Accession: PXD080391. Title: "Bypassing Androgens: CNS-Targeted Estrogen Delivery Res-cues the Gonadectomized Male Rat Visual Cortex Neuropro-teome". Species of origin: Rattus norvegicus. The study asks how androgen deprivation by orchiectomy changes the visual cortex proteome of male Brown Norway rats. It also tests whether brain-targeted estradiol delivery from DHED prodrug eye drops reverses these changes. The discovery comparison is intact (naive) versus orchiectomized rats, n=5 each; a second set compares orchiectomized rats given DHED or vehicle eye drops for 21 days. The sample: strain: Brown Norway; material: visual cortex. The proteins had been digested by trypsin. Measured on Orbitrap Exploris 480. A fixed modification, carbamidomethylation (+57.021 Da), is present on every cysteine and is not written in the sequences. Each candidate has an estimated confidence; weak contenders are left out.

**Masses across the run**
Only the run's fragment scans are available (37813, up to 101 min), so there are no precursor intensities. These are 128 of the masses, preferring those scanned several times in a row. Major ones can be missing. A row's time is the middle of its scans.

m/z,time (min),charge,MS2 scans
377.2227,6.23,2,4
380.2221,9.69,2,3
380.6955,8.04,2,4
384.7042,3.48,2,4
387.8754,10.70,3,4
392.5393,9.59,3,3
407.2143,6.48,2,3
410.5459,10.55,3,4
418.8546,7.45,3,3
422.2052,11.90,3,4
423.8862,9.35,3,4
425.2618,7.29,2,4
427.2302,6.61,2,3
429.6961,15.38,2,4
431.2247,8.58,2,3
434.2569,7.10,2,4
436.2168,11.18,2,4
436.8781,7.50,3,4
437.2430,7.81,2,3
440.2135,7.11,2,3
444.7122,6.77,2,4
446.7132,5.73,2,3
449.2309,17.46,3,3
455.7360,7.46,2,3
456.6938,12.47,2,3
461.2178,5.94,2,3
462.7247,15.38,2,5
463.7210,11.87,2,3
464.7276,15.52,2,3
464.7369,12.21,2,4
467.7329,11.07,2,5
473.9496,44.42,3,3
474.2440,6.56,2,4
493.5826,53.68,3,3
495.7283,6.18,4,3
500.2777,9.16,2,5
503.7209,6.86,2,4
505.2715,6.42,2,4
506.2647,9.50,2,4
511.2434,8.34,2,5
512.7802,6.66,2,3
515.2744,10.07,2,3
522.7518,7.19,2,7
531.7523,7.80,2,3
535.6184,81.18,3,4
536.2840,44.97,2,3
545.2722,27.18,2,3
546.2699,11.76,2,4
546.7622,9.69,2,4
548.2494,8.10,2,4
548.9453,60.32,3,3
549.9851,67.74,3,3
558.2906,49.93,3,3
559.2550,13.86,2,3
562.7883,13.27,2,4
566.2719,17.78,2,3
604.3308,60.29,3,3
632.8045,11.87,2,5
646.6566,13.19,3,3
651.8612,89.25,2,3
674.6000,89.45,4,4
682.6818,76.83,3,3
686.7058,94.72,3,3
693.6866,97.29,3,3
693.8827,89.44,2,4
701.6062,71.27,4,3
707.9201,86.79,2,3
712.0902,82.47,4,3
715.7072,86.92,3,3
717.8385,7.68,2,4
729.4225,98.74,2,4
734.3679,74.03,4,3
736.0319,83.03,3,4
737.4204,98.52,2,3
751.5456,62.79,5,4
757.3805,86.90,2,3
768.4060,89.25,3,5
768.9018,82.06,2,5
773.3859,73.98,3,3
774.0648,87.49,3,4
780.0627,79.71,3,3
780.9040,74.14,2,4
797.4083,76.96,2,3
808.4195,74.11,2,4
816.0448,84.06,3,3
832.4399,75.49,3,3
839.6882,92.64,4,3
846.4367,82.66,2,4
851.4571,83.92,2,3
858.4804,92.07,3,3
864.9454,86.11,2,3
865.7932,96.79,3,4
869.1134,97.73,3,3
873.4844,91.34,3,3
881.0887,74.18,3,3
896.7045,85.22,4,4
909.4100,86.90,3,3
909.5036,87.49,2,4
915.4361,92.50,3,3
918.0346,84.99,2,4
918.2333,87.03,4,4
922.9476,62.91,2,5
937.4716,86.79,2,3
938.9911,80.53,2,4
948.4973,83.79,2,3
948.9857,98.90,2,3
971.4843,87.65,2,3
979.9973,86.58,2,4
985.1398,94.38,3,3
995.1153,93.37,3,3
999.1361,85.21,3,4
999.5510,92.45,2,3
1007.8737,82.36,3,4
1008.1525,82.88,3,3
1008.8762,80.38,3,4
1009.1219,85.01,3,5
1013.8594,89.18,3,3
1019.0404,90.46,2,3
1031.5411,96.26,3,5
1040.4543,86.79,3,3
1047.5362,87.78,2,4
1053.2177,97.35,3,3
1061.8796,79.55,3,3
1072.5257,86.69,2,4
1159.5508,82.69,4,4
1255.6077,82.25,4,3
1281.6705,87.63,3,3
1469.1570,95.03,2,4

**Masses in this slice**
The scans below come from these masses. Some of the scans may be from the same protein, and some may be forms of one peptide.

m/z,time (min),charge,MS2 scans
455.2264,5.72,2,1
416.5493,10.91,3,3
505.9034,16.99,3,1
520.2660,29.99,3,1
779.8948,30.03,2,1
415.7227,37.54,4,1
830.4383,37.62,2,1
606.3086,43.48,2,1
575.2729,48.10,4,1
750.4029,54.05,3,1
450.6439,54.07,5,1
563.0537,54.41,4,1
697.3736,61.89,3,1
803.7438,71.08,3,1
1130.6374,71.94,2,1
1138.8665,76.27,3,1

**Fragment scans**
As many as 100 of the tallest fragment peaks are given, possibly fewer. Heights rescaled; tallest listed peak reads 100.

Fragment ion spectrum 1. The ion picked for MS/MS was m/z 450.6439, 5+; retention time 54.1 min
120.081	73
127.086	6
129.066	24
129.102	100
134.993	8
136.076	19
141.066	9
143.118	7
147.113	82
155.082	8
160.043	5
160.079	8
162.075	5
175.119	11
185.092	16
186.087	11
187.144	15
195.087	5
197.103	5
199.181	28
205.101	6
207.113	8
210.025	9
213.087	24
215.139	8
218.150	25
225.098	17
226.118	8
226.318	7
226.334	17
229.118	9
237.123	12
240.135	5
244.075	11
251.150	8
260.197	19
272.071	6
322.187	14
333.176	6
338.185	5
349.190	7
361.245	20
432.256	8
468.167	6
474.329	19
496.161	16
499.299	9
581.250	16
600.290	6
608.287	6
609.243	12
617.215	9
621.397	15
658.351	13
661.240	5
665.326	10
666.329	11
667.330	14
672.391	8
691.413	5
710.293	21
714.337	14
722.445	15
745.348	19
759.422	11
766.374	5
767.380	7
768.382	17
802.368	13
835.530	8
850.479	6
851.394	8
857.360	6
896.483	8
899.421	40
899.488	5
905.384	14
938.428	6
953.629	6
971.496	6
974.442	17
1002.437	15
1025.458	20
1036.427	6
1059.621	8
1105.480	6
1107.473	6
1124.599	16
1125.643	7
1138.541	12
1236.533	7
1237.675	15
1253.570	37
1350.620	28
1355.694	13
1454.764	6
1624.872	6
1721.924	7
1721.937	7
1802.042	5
Marked peaks:
147.113  y1
260.197  y2
850.479  y7
1125.643  y9
1355.694  y11
1454.764  y12
1624.872  y14
1721.924  y15
186.087  b2
129.102  y1-H2O
665.326  b7-NH3
120.081  immonium F
136.076  immonium Y
Rank 1: ANVDKPGLVDDFKNKYNALK (good)

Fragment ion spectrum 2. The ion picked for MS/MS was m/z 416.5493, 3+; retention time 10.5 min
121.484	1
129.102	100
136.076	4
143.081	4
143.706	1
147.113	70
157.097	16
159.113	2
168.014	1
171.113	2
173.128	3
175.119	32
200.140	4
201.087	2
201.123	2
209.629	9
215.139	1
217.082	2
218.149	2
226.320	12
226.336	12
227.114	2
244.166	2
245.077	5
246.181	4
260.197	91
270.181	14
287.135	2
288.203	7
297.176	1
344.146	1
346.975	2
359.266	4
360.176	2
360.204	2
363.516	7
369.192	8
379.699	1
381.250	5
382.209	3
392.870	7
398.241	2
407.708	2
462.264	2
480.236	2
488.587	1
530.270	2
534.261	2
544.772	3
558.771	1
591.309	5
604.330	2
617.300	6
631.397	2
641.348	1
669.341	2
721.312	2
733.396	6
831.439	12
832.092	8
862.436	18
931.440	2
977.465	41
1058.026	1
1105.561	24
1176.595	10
Marked peaks:
175.119  y1
209.629  y3²⁺
733.396  y6
862.436  y7
977.465  y8
1105.561  y9
369.192  y9³⁺
1176.595  y10
392.870  y10³⁺
143.081  b2
530.270  y4-NH3
617.300  y5-NH3
544.772  y9-NH3²⁺
344.146  int(DEV)
Rank 1: AAKDEVSESRR (firm)

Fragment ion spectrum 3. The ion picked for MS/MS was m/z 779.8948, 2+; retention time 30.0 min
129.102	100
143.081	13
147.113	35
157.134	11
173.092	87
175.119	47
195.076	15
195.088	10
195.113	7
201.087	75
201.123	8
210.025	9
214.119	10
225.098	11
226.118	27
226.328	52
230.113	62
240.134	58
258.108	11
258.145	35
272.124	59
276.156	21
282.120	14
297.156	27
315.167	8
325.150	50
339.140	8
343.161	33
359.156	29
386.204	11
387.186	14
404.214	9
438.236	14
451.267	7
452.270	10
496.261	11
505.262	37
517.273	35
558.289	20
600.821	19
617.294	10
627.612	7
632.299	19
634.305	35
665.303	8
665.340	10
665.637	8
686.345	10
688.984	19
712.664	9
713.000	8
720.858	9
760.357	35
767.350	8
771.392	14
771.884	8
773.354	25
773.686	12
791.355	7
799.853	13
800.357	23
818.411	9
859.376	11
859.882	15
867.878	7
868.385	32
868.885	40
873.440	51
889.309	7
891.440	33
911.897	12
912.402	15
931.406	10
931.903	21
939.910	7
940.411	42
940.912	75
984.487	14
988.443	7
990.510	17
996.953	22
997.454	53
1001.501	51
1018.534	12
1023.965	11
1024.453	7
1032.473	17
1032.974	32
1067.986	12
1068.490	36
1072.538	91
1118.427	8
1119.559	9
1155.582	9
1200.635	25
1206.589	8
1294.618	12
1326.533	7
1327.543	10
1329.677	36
Marked peaks:
175.119  y1
517.273  y4
632.299  y5
760.357  y6
873.440  y7
1001.501  y8
1072.538  y9
1200.635  y10
600.821  y10²⁺
1329.677  y11
665.340  y11²⁺
230.113  b2
359.156  b3
558.289  b5
686.345  b6
720.858  y12-NH3²⁺
343.161  int(DLN)
386.204  int(QEK)
Rank 1: TQEKAQLQDLNDR (firm)

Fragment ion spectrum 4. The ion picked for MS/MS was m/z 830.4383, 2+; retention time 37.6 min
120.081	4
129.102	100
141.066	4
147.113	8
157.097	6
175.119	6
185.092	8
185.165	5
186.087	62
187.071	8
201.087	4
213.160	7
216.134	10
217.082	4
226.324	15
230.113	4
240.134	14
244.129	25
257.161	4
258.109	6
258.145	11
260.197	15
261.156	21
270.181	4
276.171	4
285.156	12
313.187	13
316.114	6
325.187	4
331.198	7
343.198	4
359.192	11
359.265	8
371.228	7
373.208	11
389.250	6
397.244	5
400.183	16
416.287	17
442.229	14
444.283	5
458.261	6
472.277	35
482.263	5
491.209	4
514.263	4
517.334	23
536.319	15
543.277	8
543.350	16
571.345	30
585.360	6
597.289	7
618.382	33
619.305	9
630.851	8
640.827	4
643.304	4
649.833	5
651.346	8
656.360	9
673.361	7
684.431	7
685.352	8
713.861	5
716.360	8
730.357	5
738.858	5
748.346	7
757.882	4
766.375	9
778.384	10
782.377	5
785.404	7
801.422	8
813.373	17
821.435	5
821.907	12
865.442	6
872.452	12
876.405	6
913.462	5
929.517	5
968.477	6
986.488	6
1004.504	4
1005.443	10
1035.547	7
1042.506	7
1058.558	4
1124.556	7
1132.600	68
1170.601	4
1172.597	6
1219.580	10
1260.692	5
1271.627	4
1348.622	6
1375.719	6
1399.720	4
Relative to scan 1, this peptide measures about 589.32 Da lighter. Shared peaks include scan 1's b2 and y1. Moved by the same mass: scan 1's y7 to 261.156 (y2 here), y9 to 536.319 (y4 here), y11 to 766.375 (y6 here), y12 to 865.442 (y7 here), y14 to 1035.547 (y9 here).
Marked peaks:
147.113  y1
261.156  y2
389.250  y3
536.319  y4
651.346  y5
766.375  y6
865.442  y7
1035.547  y9
1132.600  y10
1260.692  y11
630.851  y11²⁺
1375.719  y12
186.087  b2
285.156  b3
400.183  b4
1124.556  b11
1271.627  b12
1399.720  b13
129.102  y1-H2O
244.129  y2-NH3
257.161  a3
821.435  prec-H2O²⁺
270.181  int(GLV)
343.198  int(VDK)
482.263  int(PGLVD)
597.289  int(PGLVDD)
120.081  immonium F
Rank 1: ANVDKPGLVDDFKNK (firm)

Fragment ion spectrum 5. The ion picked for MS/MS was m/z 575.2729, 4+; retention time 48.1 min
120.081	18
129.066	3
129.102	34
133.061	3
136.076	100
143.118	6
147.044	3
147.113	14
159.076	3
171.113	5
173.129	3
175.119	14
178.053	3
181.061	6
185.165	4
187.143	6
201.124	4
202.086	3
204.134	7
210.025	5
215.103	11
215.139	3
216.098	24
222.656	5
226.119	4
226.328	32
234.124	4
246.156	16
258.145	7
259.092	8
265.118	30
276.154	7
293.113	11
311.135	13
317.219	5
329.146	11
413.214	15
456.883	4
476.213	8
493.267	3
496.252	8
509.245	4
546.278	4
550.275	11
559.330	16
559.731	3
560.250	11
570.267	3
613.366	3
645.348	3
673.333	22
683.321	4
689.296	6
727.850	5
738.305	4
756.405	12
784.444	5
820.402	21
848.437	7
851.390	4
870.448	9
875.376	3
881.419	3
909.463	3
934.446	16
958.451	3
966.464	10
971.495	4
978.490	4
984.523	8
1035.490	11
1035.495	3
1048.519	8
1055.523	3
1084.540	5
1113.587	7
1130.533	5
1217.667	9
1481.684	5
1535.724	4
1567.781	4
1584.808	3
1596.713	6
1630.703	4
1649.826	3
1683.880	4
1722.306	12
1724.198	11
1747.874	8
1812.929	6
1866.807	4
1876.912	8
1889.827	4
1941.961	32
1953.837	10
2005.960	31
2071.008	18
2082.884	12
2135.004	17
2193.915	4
Marked peaks:
175.119  y1
246.156  y2
848.437  y7
1048.519  y9
1535.724  y13
550.275  y14³⁺
1747.874  y15
1876.912  y16
2005.960  y17
2135.004  y18
293.113  b2
784.444  y7-CH4SO
984.523  y9-CH4SO
1584.808  y14-CH4SO
1683.880  y15-CH4SO
1812.929  y16-CH4SO
1941.961  y17-CH4SO
2071.008  y18-CH4SO
265.118  a2
136.076  immonium Y
Rank 1: YEEEVLSREDAEGRLM[Oxidation]EAR (firm)

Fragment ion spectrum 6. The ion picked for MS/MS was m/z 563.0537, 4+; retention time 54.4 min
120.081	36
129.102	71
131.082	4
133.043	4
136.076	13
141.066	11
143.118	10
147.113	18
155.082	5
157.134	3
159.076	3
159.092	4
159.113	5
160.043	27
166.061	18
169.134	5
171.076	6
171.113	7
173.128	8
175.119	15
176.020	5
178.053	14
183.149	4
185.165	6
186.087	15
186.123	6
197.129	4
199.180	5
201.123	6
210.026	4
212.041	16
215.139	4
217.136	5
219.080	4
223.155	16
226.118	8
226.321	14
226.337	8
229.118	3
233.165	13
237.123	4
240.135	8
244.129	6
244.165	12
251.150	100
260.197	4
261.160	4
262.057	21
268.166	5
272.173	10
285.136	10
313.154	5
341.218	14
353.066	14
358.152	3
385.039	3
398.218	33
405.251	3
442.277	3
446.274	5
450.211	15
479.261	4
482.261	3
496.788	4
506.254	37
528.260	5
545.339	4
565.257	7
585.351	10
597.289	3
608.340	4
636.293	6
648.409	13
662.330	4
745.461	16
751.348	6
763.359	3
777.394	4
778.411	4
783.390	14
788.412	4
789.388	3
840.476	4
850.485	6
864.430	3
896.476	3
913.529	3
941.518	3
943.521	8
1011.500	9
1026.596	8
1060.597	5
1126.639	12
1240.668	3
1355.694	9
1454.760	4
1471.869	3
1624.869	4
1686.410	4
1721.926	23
The same neutral mass as scan 1, in a different charge state and at about the same time. Recurring here: that scan's b2, y1, y2, y7, y11, y12, y14 and y15.
Marked peaks:
147.113  y1
260.197  y2
608.340  y5
850.485  y7
1240.668  y10
1355.694  y11
1454.760  y12
1624.869  y14
1721.926  y15
186.087  b2
398.218  b8²⁺
129.102  y1-H2O
778.411  b8-NH3
120.081  immonium F
136.076  immonium Y
Rank 1: ANVDKPGLVDDFKNKYNALK (firm)

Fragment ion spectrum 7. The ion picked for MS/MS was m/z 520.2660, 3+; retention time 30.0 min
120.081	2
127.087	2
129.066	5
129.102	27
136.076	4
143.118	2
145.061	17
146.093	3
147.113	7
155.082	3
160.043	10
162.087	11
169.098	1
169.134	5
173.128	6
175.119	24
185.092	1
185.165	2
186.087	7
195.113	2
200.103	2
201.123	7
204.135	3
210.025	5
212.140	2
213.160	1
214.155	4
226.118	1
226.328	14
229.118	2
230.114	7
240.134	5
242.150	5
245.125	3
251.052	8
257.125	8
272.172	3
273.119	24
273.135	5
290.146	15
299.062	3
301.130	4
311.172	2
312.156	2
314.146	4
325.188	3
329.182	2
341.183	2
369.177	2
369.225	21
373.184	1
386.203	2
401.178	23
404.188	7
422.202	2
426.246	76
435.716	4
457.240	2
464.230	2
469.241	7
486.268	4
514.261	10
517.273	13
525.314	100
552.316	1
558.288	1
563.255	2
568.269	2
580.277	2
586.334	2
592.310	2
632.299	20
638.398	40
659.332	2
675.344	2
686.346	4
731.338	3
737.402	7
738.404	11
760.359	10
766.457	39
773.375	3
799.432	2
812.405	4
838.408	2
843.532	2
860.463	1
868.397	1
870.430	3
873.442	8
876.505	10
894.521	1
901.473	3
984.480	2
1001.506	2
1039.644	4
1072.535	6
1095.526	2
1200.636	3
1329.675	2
The same neutral mass as scan 3, at another charge and at about the same time. Shared peaks include that scan's y4, y5, y6, y7, y8, y9, y10 and y11.
Marked peaks:
175.119  y1
290.146  y2
404.188  y3
517.273  y4
632.299  y5
760.359  y6
873.442  y7
1001.506  y8
1072.535  y9
1200.636  y10
1329.675  y11
230.114  b2
558.288  b5
686.346  b6
799.432  b7
273.119  y2-NH3
984.480  y8-NH3
592.310  y10-NH3²⁺
469.241  b4-H2O
514.261  prec-H2O³⁺
311.172  int(EKA-H2O)
329.182  int(EKA)
386.203  int(QEK)
457.240  int(QEKA)
Rank 1: TQEKAQLQDLNDR (firm)
Looks chimeric with: EVTHNIHYETYR, charge 3, m/z 521.25; its peaks: b2 229.118, y4 568.269, y5 731.338, y6 868.397, y8 1095.526

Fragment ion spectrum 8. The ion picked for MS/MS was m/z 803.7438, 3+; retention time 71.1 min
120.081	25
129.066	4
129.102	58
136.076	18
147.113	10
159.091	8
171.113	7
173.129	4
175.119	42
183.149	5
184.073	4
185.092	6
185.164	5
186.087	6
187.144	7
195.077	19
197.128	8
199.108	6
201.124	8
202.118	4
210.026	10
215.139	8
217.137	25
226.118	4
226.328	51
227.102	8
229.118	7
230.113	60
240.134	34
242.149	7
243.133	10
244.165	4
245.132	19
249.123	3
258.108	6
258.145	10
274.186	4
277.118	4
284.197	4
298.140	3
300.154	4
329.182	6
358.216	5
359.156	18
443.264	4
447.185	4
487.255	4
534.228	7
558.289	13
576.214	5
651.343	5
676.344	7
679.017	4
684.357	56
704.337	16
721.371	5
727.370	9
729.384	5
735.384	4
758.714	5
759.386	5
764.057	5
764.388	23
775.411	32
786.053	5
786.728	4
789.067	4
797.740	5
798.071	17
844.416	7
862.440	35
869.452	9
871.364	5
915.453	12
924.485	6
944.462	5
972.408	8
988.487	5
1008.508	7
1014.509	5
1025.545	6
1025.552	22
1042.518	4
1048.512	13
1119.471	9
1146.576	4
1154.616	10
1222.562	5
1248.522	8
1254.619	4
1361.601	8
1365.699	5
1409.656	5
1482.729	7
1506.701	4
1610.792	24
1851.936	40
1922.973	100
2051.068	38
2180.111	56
Compared with scan 7, this peptide measures about 850.43 Da heavier. Shared peaks include that scan's b2, b5 and y1. Shifted by that mass: that scan's y3 to 1254.619 (y10 here), y5 to 1482.729 (y12 here), y6 to 1610.792 (y13 here), y8 to 1851.936 (y15 here), y9 to 1922.973 (y16 here).
Marked peaks:
175.119  y1
651.343  y5
869.452  y7
1025.552  y8
1254.619  y10
684.357  y11²⁺
1482.729  y12
1610.792  y13
862.440  y14²⁺
1851.936  y15
1922.973  y16
2051.068  y17
2180.111  y18
727.370  y18³⁺
230.113  b2
359.156  b3
487.255  b4
558.289  b5
1042.518  b9
844.416  b14²⁺
988.487  b17-NH3²⁺
202.118  a2
797.740  prec-H2O³⁺
798.071  prec-NH3³⁺
201.124  int(DL-CO)
215.139  int(IE-CO)
229.118  int(DL)
240.134  int(EK-H2O)
242.149  int(QL)
243.133  int(IE)
258.108  int(QE)
258.145  int(EK)
329.182  int(EKA)
120.081  immonium F
Rank 1: TQEKAQLQDLNDRFASFIER (firm)

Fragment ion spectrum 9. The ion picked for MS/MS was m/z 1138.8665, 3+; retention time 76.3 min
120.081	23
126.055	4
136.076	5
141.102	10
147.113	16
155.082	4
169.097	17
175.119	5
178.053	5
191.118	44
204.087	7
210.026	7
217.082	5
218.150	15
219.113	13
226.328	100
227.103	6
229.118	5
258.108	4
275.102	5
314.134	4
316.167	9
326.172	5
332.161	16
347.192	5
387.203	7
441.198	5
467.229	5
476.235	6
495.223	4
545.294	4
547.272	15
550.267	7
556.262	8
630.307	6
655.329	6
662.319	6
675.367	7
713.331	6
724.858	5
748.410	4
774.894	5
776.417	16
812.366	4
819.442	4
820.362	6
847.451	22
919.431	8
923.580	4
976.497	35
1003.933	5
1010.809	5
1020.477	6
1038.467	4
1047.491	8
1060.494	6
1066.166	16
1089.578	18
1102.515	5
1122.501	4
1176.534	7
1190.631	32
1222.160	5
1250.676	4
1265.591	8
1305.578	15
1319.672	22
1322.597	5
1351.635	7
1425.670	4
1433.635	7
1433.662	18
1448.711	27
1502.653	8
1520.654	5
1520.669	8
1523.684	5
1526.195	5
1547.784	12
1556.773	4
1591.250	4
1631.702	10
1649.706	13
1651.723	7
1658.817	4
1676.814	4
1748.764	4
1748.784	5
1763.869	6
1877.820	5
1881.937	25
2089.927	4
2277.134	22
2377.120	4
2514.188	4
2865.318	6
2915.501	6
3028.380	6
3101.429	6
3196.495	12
Marked peaks:
147.113  y1
218.150  y2
347.192  y3
476.235  y4
547.272  y5
675.367  y6
776.417  y7
847.451  y8
976.497  y9
1089.578  y10
545.294  y10²⁺
1190.631  y11
1319.672  y12
1448.711  y13
724.858  y13²⁺
1547.784  y14
1676.814  y15
1763.869  y16
2377.120  y21
2514.188  y22
1351.635  y24²⁺
2865.318  y25
3028.380  y26
3196.495  y28
1066.166  y28³⁺
219.113  b2
316.167  b3
387.203  b4
550.267  b5
713.331  b6
1038.467  b9
1265.591  b11
1523.684  b13
1651.723  b14
1658.817  y15-H2O
1425.670  b25-H2O²⁺
1526.195  b27-NH3²⁺
191.118  a2
141.102  int(PA-CO)
169.097  int(PA)
217.082  int(SE)
229.118  int(EV)
258.108  int(QE)
332.161  int(PAY)
495.223  int(PAYY)
120.081  immonium F
136.076  immonium Y
Rank 1: AFPAYYTSHVQEEQSEVEETIEATKAEEAK (firm)

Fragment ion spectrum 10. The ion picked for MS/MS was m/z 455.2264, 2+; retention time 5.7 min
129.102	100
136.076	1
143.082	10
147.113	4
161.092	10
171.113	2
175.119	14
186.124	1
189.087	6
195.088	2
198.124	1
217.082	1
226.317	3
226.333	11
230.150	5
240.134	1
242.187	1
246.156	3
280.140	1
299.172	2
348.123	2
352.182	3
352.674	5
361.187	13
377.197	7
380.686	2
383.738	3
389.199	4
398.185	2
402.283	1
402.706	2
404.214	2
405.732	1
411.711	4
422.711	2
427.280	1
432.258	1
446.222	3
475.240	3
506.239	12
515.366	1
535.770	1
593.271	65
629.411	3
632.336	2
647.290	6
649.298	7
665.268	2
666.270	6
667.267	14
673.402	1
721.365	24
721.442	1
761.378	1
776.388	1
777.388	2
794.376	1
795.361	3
Marked peaks:
175.119  y1
246.156  y2
377.197  y3
506.239  y4
593.271  y5
721.365  y6
361.187  y6²⁺
411.711  y7²⁺
189.087  b2
404.214  b4
352.182  y6-H2O²⁺
352.674  y6-NH3²⁺
402.706  y7-H2O²⁺
299.172  b3-H2O
161.092  a2
446.222  prec-H2O²⁺
217.082  int(SE)
230.150  int(TK)
348.123  int(SEM)
Rank 1: STKSEMAR (firm)

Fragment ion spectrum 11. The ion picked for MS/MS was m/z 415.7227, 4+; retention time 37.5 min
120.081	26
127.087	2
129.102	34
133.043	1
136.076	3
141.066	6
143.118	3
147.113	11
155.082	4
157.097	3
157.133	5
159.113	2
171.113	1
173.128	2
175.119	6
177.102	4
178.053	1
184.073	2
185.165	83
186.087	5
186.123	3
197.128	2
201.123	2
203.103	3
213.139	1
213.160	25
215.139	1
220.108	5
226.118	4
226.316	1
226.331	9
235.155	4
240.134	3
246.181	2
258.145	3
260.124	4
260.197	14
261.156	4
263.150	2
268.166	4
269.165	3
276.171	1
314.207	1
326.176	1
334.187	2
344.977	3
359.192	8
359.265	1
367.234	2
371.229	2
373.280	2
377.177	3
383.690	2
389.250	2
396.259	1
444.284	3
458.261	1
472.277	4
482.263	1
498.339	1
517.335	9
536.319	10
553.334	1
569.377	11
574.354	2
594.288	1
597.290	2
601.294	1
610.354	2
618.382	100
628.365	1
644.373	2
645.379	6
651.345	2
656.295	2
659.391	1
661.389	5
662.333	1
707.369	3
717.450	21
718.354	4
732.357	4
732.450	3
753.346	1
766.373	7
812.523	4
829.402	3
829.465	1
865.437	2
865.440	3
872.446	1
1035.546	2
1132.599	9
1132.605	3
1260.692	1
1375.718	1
The same neutral mass as scan 4, in a different charge state and at about the same time. The peaks in common include that scan's y4, y5, y6, y7, y9, y10, y11 and y12.
Marked peaks:
147.113  y1
261.156  y2
389.250  y3
536.319  y4
651.345  y5
326.176  y5²⁺
766.373  y6
383.690  y6²⁺
865.440  y7
1035.546  y9
1132.599  y10
1260.692  y11
1375.718  y12
186.087  b2
129.102  y1-H2O
120.081  immonium F
Rank 1: ANVDKPGLVDDFKNK (good)

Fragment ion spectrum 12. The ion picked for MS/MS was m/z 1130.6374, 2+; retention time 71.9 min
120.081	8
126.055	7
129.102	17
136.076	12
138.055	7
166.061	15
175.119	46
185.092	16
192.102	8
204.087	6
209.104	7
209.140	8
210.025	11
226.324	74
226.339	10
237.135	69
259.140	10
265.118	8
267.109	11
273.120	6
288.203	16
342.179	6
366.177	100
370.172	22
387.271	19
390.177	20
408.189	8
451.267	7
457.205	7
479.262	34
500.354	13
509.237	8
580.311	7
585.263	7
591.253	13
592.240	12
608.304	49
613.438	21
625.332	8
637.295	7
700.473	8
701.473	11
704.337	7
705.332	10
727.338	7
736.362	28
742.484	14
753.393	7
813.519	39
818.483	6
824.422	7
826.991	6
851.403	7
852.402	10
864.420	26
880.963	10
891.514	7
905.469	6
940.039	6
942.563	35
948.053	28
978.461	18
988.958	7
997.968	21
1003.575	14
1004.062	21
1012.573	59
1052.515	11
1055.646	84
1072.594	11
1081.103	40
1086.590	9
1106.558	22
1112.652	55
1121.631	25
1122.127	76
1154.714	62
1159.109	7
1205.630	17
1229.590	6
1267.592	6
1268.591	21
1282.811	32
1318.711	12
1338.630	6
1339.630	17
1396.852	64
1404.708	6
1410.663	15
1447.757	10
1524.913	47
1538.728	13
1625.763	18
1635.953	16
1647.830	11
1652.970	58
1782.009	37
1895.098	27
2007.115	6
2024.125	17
Marked peaks:
175.119  y1
288.203  y2
387.271  y3
500.354  y4
613.438  y5
742.484  y6
813.519  y7
942.563  y8
1055.646  y9
1154.714  y10
1282.811  y11
1396.852  y12
1524.913  y13
1652.970  y14
826.991  y14²⁺
1782.009  y15
891.514  y15²⁺
1895.098  y16
948.053  y16²⁺
2024.125  y17
1012.573  y17²⁺
1081.103  y18²⁺
237.135  b2
366.177  b3
479.262  b4
608.304  b5
736.362  b6
864.420  b7
978.461  b8
1106.558  b9
1205.630  b10
1318.711  b11
1447.757  b12
1647.830  b14
824.422  b14²⁺
880.963  b15²⁺
1635.953  y14-NH3
818.483  y14-NH3²⁺
2007.115  y17-NH3
1003.575  y17-H2O²⁺
1004.062  y17-NH3²⁺
1072.594  y18-NH3²⁺
209.140  a2
451.267  a4
580.311  a5
1121.631  prec-H2O²⁺
1122.127  prec-NH3²⁺
267.109  int(HE)
509.237  int(HELE)
Rank 1: VHELEQQNKVLEAELLVLR (firm)
Looks chimeric with: YTPSGQSGAAASESLFISNHAY, charge 2, m/z 1129.52; its peaks: b2 265.118, y3 390.177, y5 591.253, y6 704.337, y7 851.403, y11 1267.592, y12 1338.630

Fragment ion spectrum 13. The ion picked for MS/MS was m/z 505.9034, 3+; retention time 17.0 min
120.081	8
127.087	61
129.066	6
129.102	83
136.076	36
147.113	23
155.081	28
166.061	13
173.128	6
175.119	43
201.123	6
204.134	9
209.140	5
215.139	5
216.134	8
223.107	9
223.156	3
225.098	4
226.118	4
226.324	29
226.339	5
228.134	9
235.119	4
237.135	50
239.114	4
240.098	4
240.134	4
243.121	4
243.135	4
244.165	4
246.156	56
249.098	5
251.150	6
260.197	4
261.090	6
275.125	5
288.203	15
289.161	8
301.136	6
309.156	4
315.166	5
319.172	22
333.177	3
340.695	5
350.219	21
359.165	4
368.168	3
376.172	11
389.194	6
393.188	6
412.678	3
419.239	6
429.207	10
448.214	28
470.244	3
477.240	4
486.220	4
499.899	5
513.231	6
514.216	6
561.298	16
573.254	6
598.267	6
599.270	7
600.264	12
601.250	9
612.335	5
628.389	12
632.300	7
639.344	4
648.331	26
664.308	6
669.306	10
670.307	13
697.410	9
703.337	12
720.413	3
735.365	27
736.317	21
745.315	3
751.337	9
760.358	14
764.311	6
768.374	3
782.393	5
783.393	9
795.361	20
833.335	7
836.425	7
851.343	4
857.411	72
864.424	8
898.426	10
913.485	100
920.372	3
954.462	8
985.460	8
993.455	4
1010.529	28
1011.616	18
Marked peaks:
319.172  y3
448.214  y4
561.298  y5
648.331  y6
735.365  y7
898.426  y8
985.460  y9
599.270  b10²⁺
239.114  b2-H2O
240.098  b2-NH3
376.172  b3-H2O
513.231  b4-H2O
514.216  b4-NH3
600.264  b5-H2O
601.250  b5-NH3
764.311  b6-NH3
851.343  b7-NH3
499.899  prec-H2O³⁺
136.076  immonium Y
Rank 1: QQHHSYSSLESRG (firm)
Looks chimeric with: AGVLAGHDNR, charge 2, m/z 505.26; its peaks: b2 129.066, y1 175.119, b3 228.134, y2 289.161, y5 598.267, y6 669.306, y7 782.393

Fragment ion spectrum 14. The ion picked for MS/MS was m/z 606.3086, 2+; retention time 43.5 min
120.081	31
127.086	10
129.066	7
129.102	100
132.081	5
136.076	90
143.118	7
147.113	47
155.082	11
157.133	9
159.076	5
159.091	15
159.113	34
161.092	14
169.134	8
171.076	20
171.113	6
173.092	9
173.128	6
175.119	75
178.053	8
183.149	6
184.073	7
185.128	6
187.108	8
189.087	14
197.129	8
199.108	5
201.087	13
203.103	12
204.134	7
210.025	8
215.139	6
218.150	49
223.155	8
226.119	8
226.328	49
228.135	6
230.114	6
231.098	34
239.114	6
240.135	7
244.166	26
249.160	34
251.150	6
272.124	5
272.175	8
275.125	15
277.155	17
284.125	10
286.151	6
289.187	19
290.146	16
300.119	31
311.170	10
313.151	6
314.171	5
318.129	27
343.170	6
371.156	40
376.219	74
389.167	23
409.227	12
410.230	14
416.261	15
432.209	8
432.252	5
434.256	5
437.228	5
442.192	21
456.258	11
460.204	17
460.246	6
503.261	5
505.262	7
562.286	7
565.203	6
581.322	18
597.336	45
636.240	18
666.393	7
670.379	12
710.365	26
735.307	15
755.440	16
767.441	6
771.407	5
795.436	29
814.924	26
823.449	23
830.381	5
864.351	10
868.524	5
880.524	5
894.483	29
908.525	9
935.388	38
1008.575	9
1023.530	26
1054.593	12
Marked peaks:
175.119  y1
434.256  y3
581.322  y4
710.365  y5
823.449  y6
894.483  y7
1023.530  y8
189.087  b2
318.129  b3
389.167  b4
503.261  y8-H2O²⁺
171.076  b2-H2O
300.119  b3-H2O
371.156  b4-H2O
161.092  a2
314.171  int(EAL)
120.081  immonium F
Rank 1: STEALEFMKR (firm)

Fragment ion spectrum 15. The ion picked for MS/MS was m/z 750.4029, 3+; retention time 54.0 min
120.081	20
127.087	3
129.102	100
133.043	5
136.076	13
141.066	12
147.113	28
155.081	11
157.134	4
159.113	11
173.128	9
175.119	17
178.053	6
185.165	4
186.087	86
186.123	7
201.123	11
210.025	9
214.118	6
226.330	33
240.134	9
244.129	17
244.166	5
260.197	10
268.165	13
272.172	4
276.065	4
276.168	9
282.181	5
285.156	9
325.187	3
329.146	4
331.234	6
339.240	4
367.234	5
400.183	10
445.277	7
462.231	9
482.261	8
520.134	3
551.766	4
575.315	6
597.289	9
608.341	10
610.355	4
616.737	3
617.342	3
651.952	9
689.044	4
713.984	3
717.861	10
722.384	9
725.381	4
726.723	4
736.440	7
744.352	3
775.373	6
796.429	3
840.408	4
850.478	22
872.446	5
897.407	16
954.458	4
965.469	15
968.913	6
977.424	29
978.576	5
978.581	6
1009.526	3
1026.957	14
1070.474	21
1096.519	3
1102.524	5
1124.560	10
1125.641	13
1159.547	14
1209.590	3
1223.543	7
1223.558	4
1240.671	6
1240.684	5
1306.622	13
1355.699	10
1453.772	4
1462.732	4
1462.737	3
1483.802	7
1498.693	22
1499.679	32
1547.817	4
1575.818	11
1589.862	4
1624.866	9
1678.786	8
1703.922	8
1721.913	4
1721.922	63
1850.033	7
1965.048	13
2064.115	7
Same neutral mass as scan 6, at another charge and at about the same time. Recurring here: that scan's y1, y2, y5, y7, y10, y11, y14 and y15.
Marked peaks:
147.113  y1
260.197  y2
331.234  y3
445.277  y4
608.341  y5
736.440  y6
850.478  y7
978.576  y8
1125.641  y9
1240.671  y10
1355.699  y11
1624.866  y14
1721.922  y15
1850.033  y16
1965.048  y17
2064.115  y18
726.723  y19³⁺
186.087  b2
285.156  b3
400.183  b4
1009.526  b10
1124.560  b11
129.102  y1-H2O
1703.922  y15-H2O
268.165  int(PGL)
329.146  int(NVD)
367.234  int(PGLV)
482.261  int(PGLVD)
597.289  int(PGLVDD)
120.081  immonium F
136.076  immonium Y
Rank 1: ANVDKPGLVDDFKNKYNALK (firm)

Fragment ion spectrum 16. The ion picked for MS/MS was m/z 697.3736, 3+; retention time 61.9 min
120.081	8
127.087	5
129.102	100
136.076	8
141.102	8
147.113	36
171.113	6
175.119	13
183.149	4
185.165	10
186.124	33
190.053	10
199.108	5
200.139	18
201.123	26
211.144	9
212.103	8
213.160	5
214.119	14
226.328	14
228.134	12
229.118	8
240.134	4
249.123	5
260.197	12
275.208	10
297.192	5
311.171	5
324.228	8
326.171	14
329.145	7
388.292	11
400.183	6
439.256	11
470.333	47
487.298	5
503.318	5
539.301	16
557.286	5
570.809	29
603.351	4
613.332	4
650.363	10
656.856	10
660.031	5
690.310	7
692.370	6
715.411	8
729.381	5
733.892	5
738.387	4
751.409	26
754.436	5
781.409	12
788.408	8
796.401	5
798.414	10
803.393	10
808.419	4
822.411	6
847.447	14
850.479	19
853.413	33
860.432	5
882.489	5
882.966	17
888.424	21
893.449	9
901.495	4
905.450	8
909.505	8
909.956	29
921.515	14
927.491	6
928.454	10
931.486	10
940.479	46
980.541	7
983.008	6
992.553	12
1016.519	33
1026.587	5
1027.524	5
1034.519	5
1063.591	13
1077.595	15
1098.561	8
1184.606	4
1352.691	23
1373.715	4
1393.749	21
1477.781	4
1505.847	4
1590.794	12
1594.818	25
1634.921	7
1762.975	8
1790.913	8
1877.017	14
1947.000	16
Marked peaks:
175.119  y1
487.298  y4
650.363  y5
751.409  y6
850.479  y7
921.515  y8
992.553  y9
1063.591  y10
1477.781  y14
228.134  b2
613.332  b6
928.454  b9
1027.524  b10
1098.561  b11
692.370  b7-H2O
200.139  a2
136.076  immonium Y
Rank 1: NLADKAPSMVAAAVTYSKPR (firm)
Looks chimeric with: NVDAVEIPDGRPDSGVPSLR, charge 3, m/z 698.36; its peaks: b2 214.119, b3 329.145, b4 400.183, y7 715.411, y9 927.491, y13 1352.691, y15 1594.818

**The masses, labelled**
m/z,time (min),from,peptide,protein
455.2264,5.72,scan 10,STKSEMAR,Nefl
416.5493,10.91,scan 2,AAKDEVSESRR,Nefl
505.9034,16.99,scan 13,QQHHSYSSLESRG,Lin7b
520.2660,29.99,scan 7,TQEKAQLQDLNDR,Nefl
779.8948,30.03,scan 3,TQEKAQLQDLNDR,Nefl
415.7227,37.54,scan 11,ANVDKPGLVDDFKNK,Atp5pd
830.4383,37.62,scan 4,ANVDKPGLVDDFKNK,Atp5pd
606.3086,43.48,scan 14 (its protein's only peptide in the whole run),STEALEFMKR,Bsdc1 (rests on one peptide)
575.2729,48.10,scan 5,YEEEVLSREDAEGRLM[Oxidation]EAR,Nefl
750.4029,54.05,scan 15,ANVDKPGLVDDFKNKYNALK,Atp5pd
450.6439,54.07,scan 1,ANVDKPGLVDDFKNKYNALK,Atp5pd
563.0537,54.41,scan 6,ANVDKPGLVDDFKNKYNALK,Atp5pd
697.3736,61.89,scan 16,NLADKAPSMVAAAVTYSKPR,Atp5mg
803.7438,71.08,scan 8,TQEKAQLQDLNDRFASFIER,Nefl
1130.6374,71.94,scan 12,VHELEQQNKVLEAELLVLR,Nefl
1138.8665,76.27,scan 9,AFPAYYTSHVQEEQSEVEETIEATKAEEAK,Nefl

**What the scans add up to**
- Scans 1, 4, 6, 11 and 15: 2 peptides of ATP synthase peripheral stalk subunit d, mitochondrial (Atp5pd, P31399). These scans cover residues 59-78 of its 161 residues.
- Scans 2, 3, 5, 7, 8, 9, 10 and 12: 7 peptides of Neurofilament light polypeptide (Nefl, P19527). These scans cover residues 88-126, 178-196, 301-311, 361-368 and 439-468 of its 542 residues.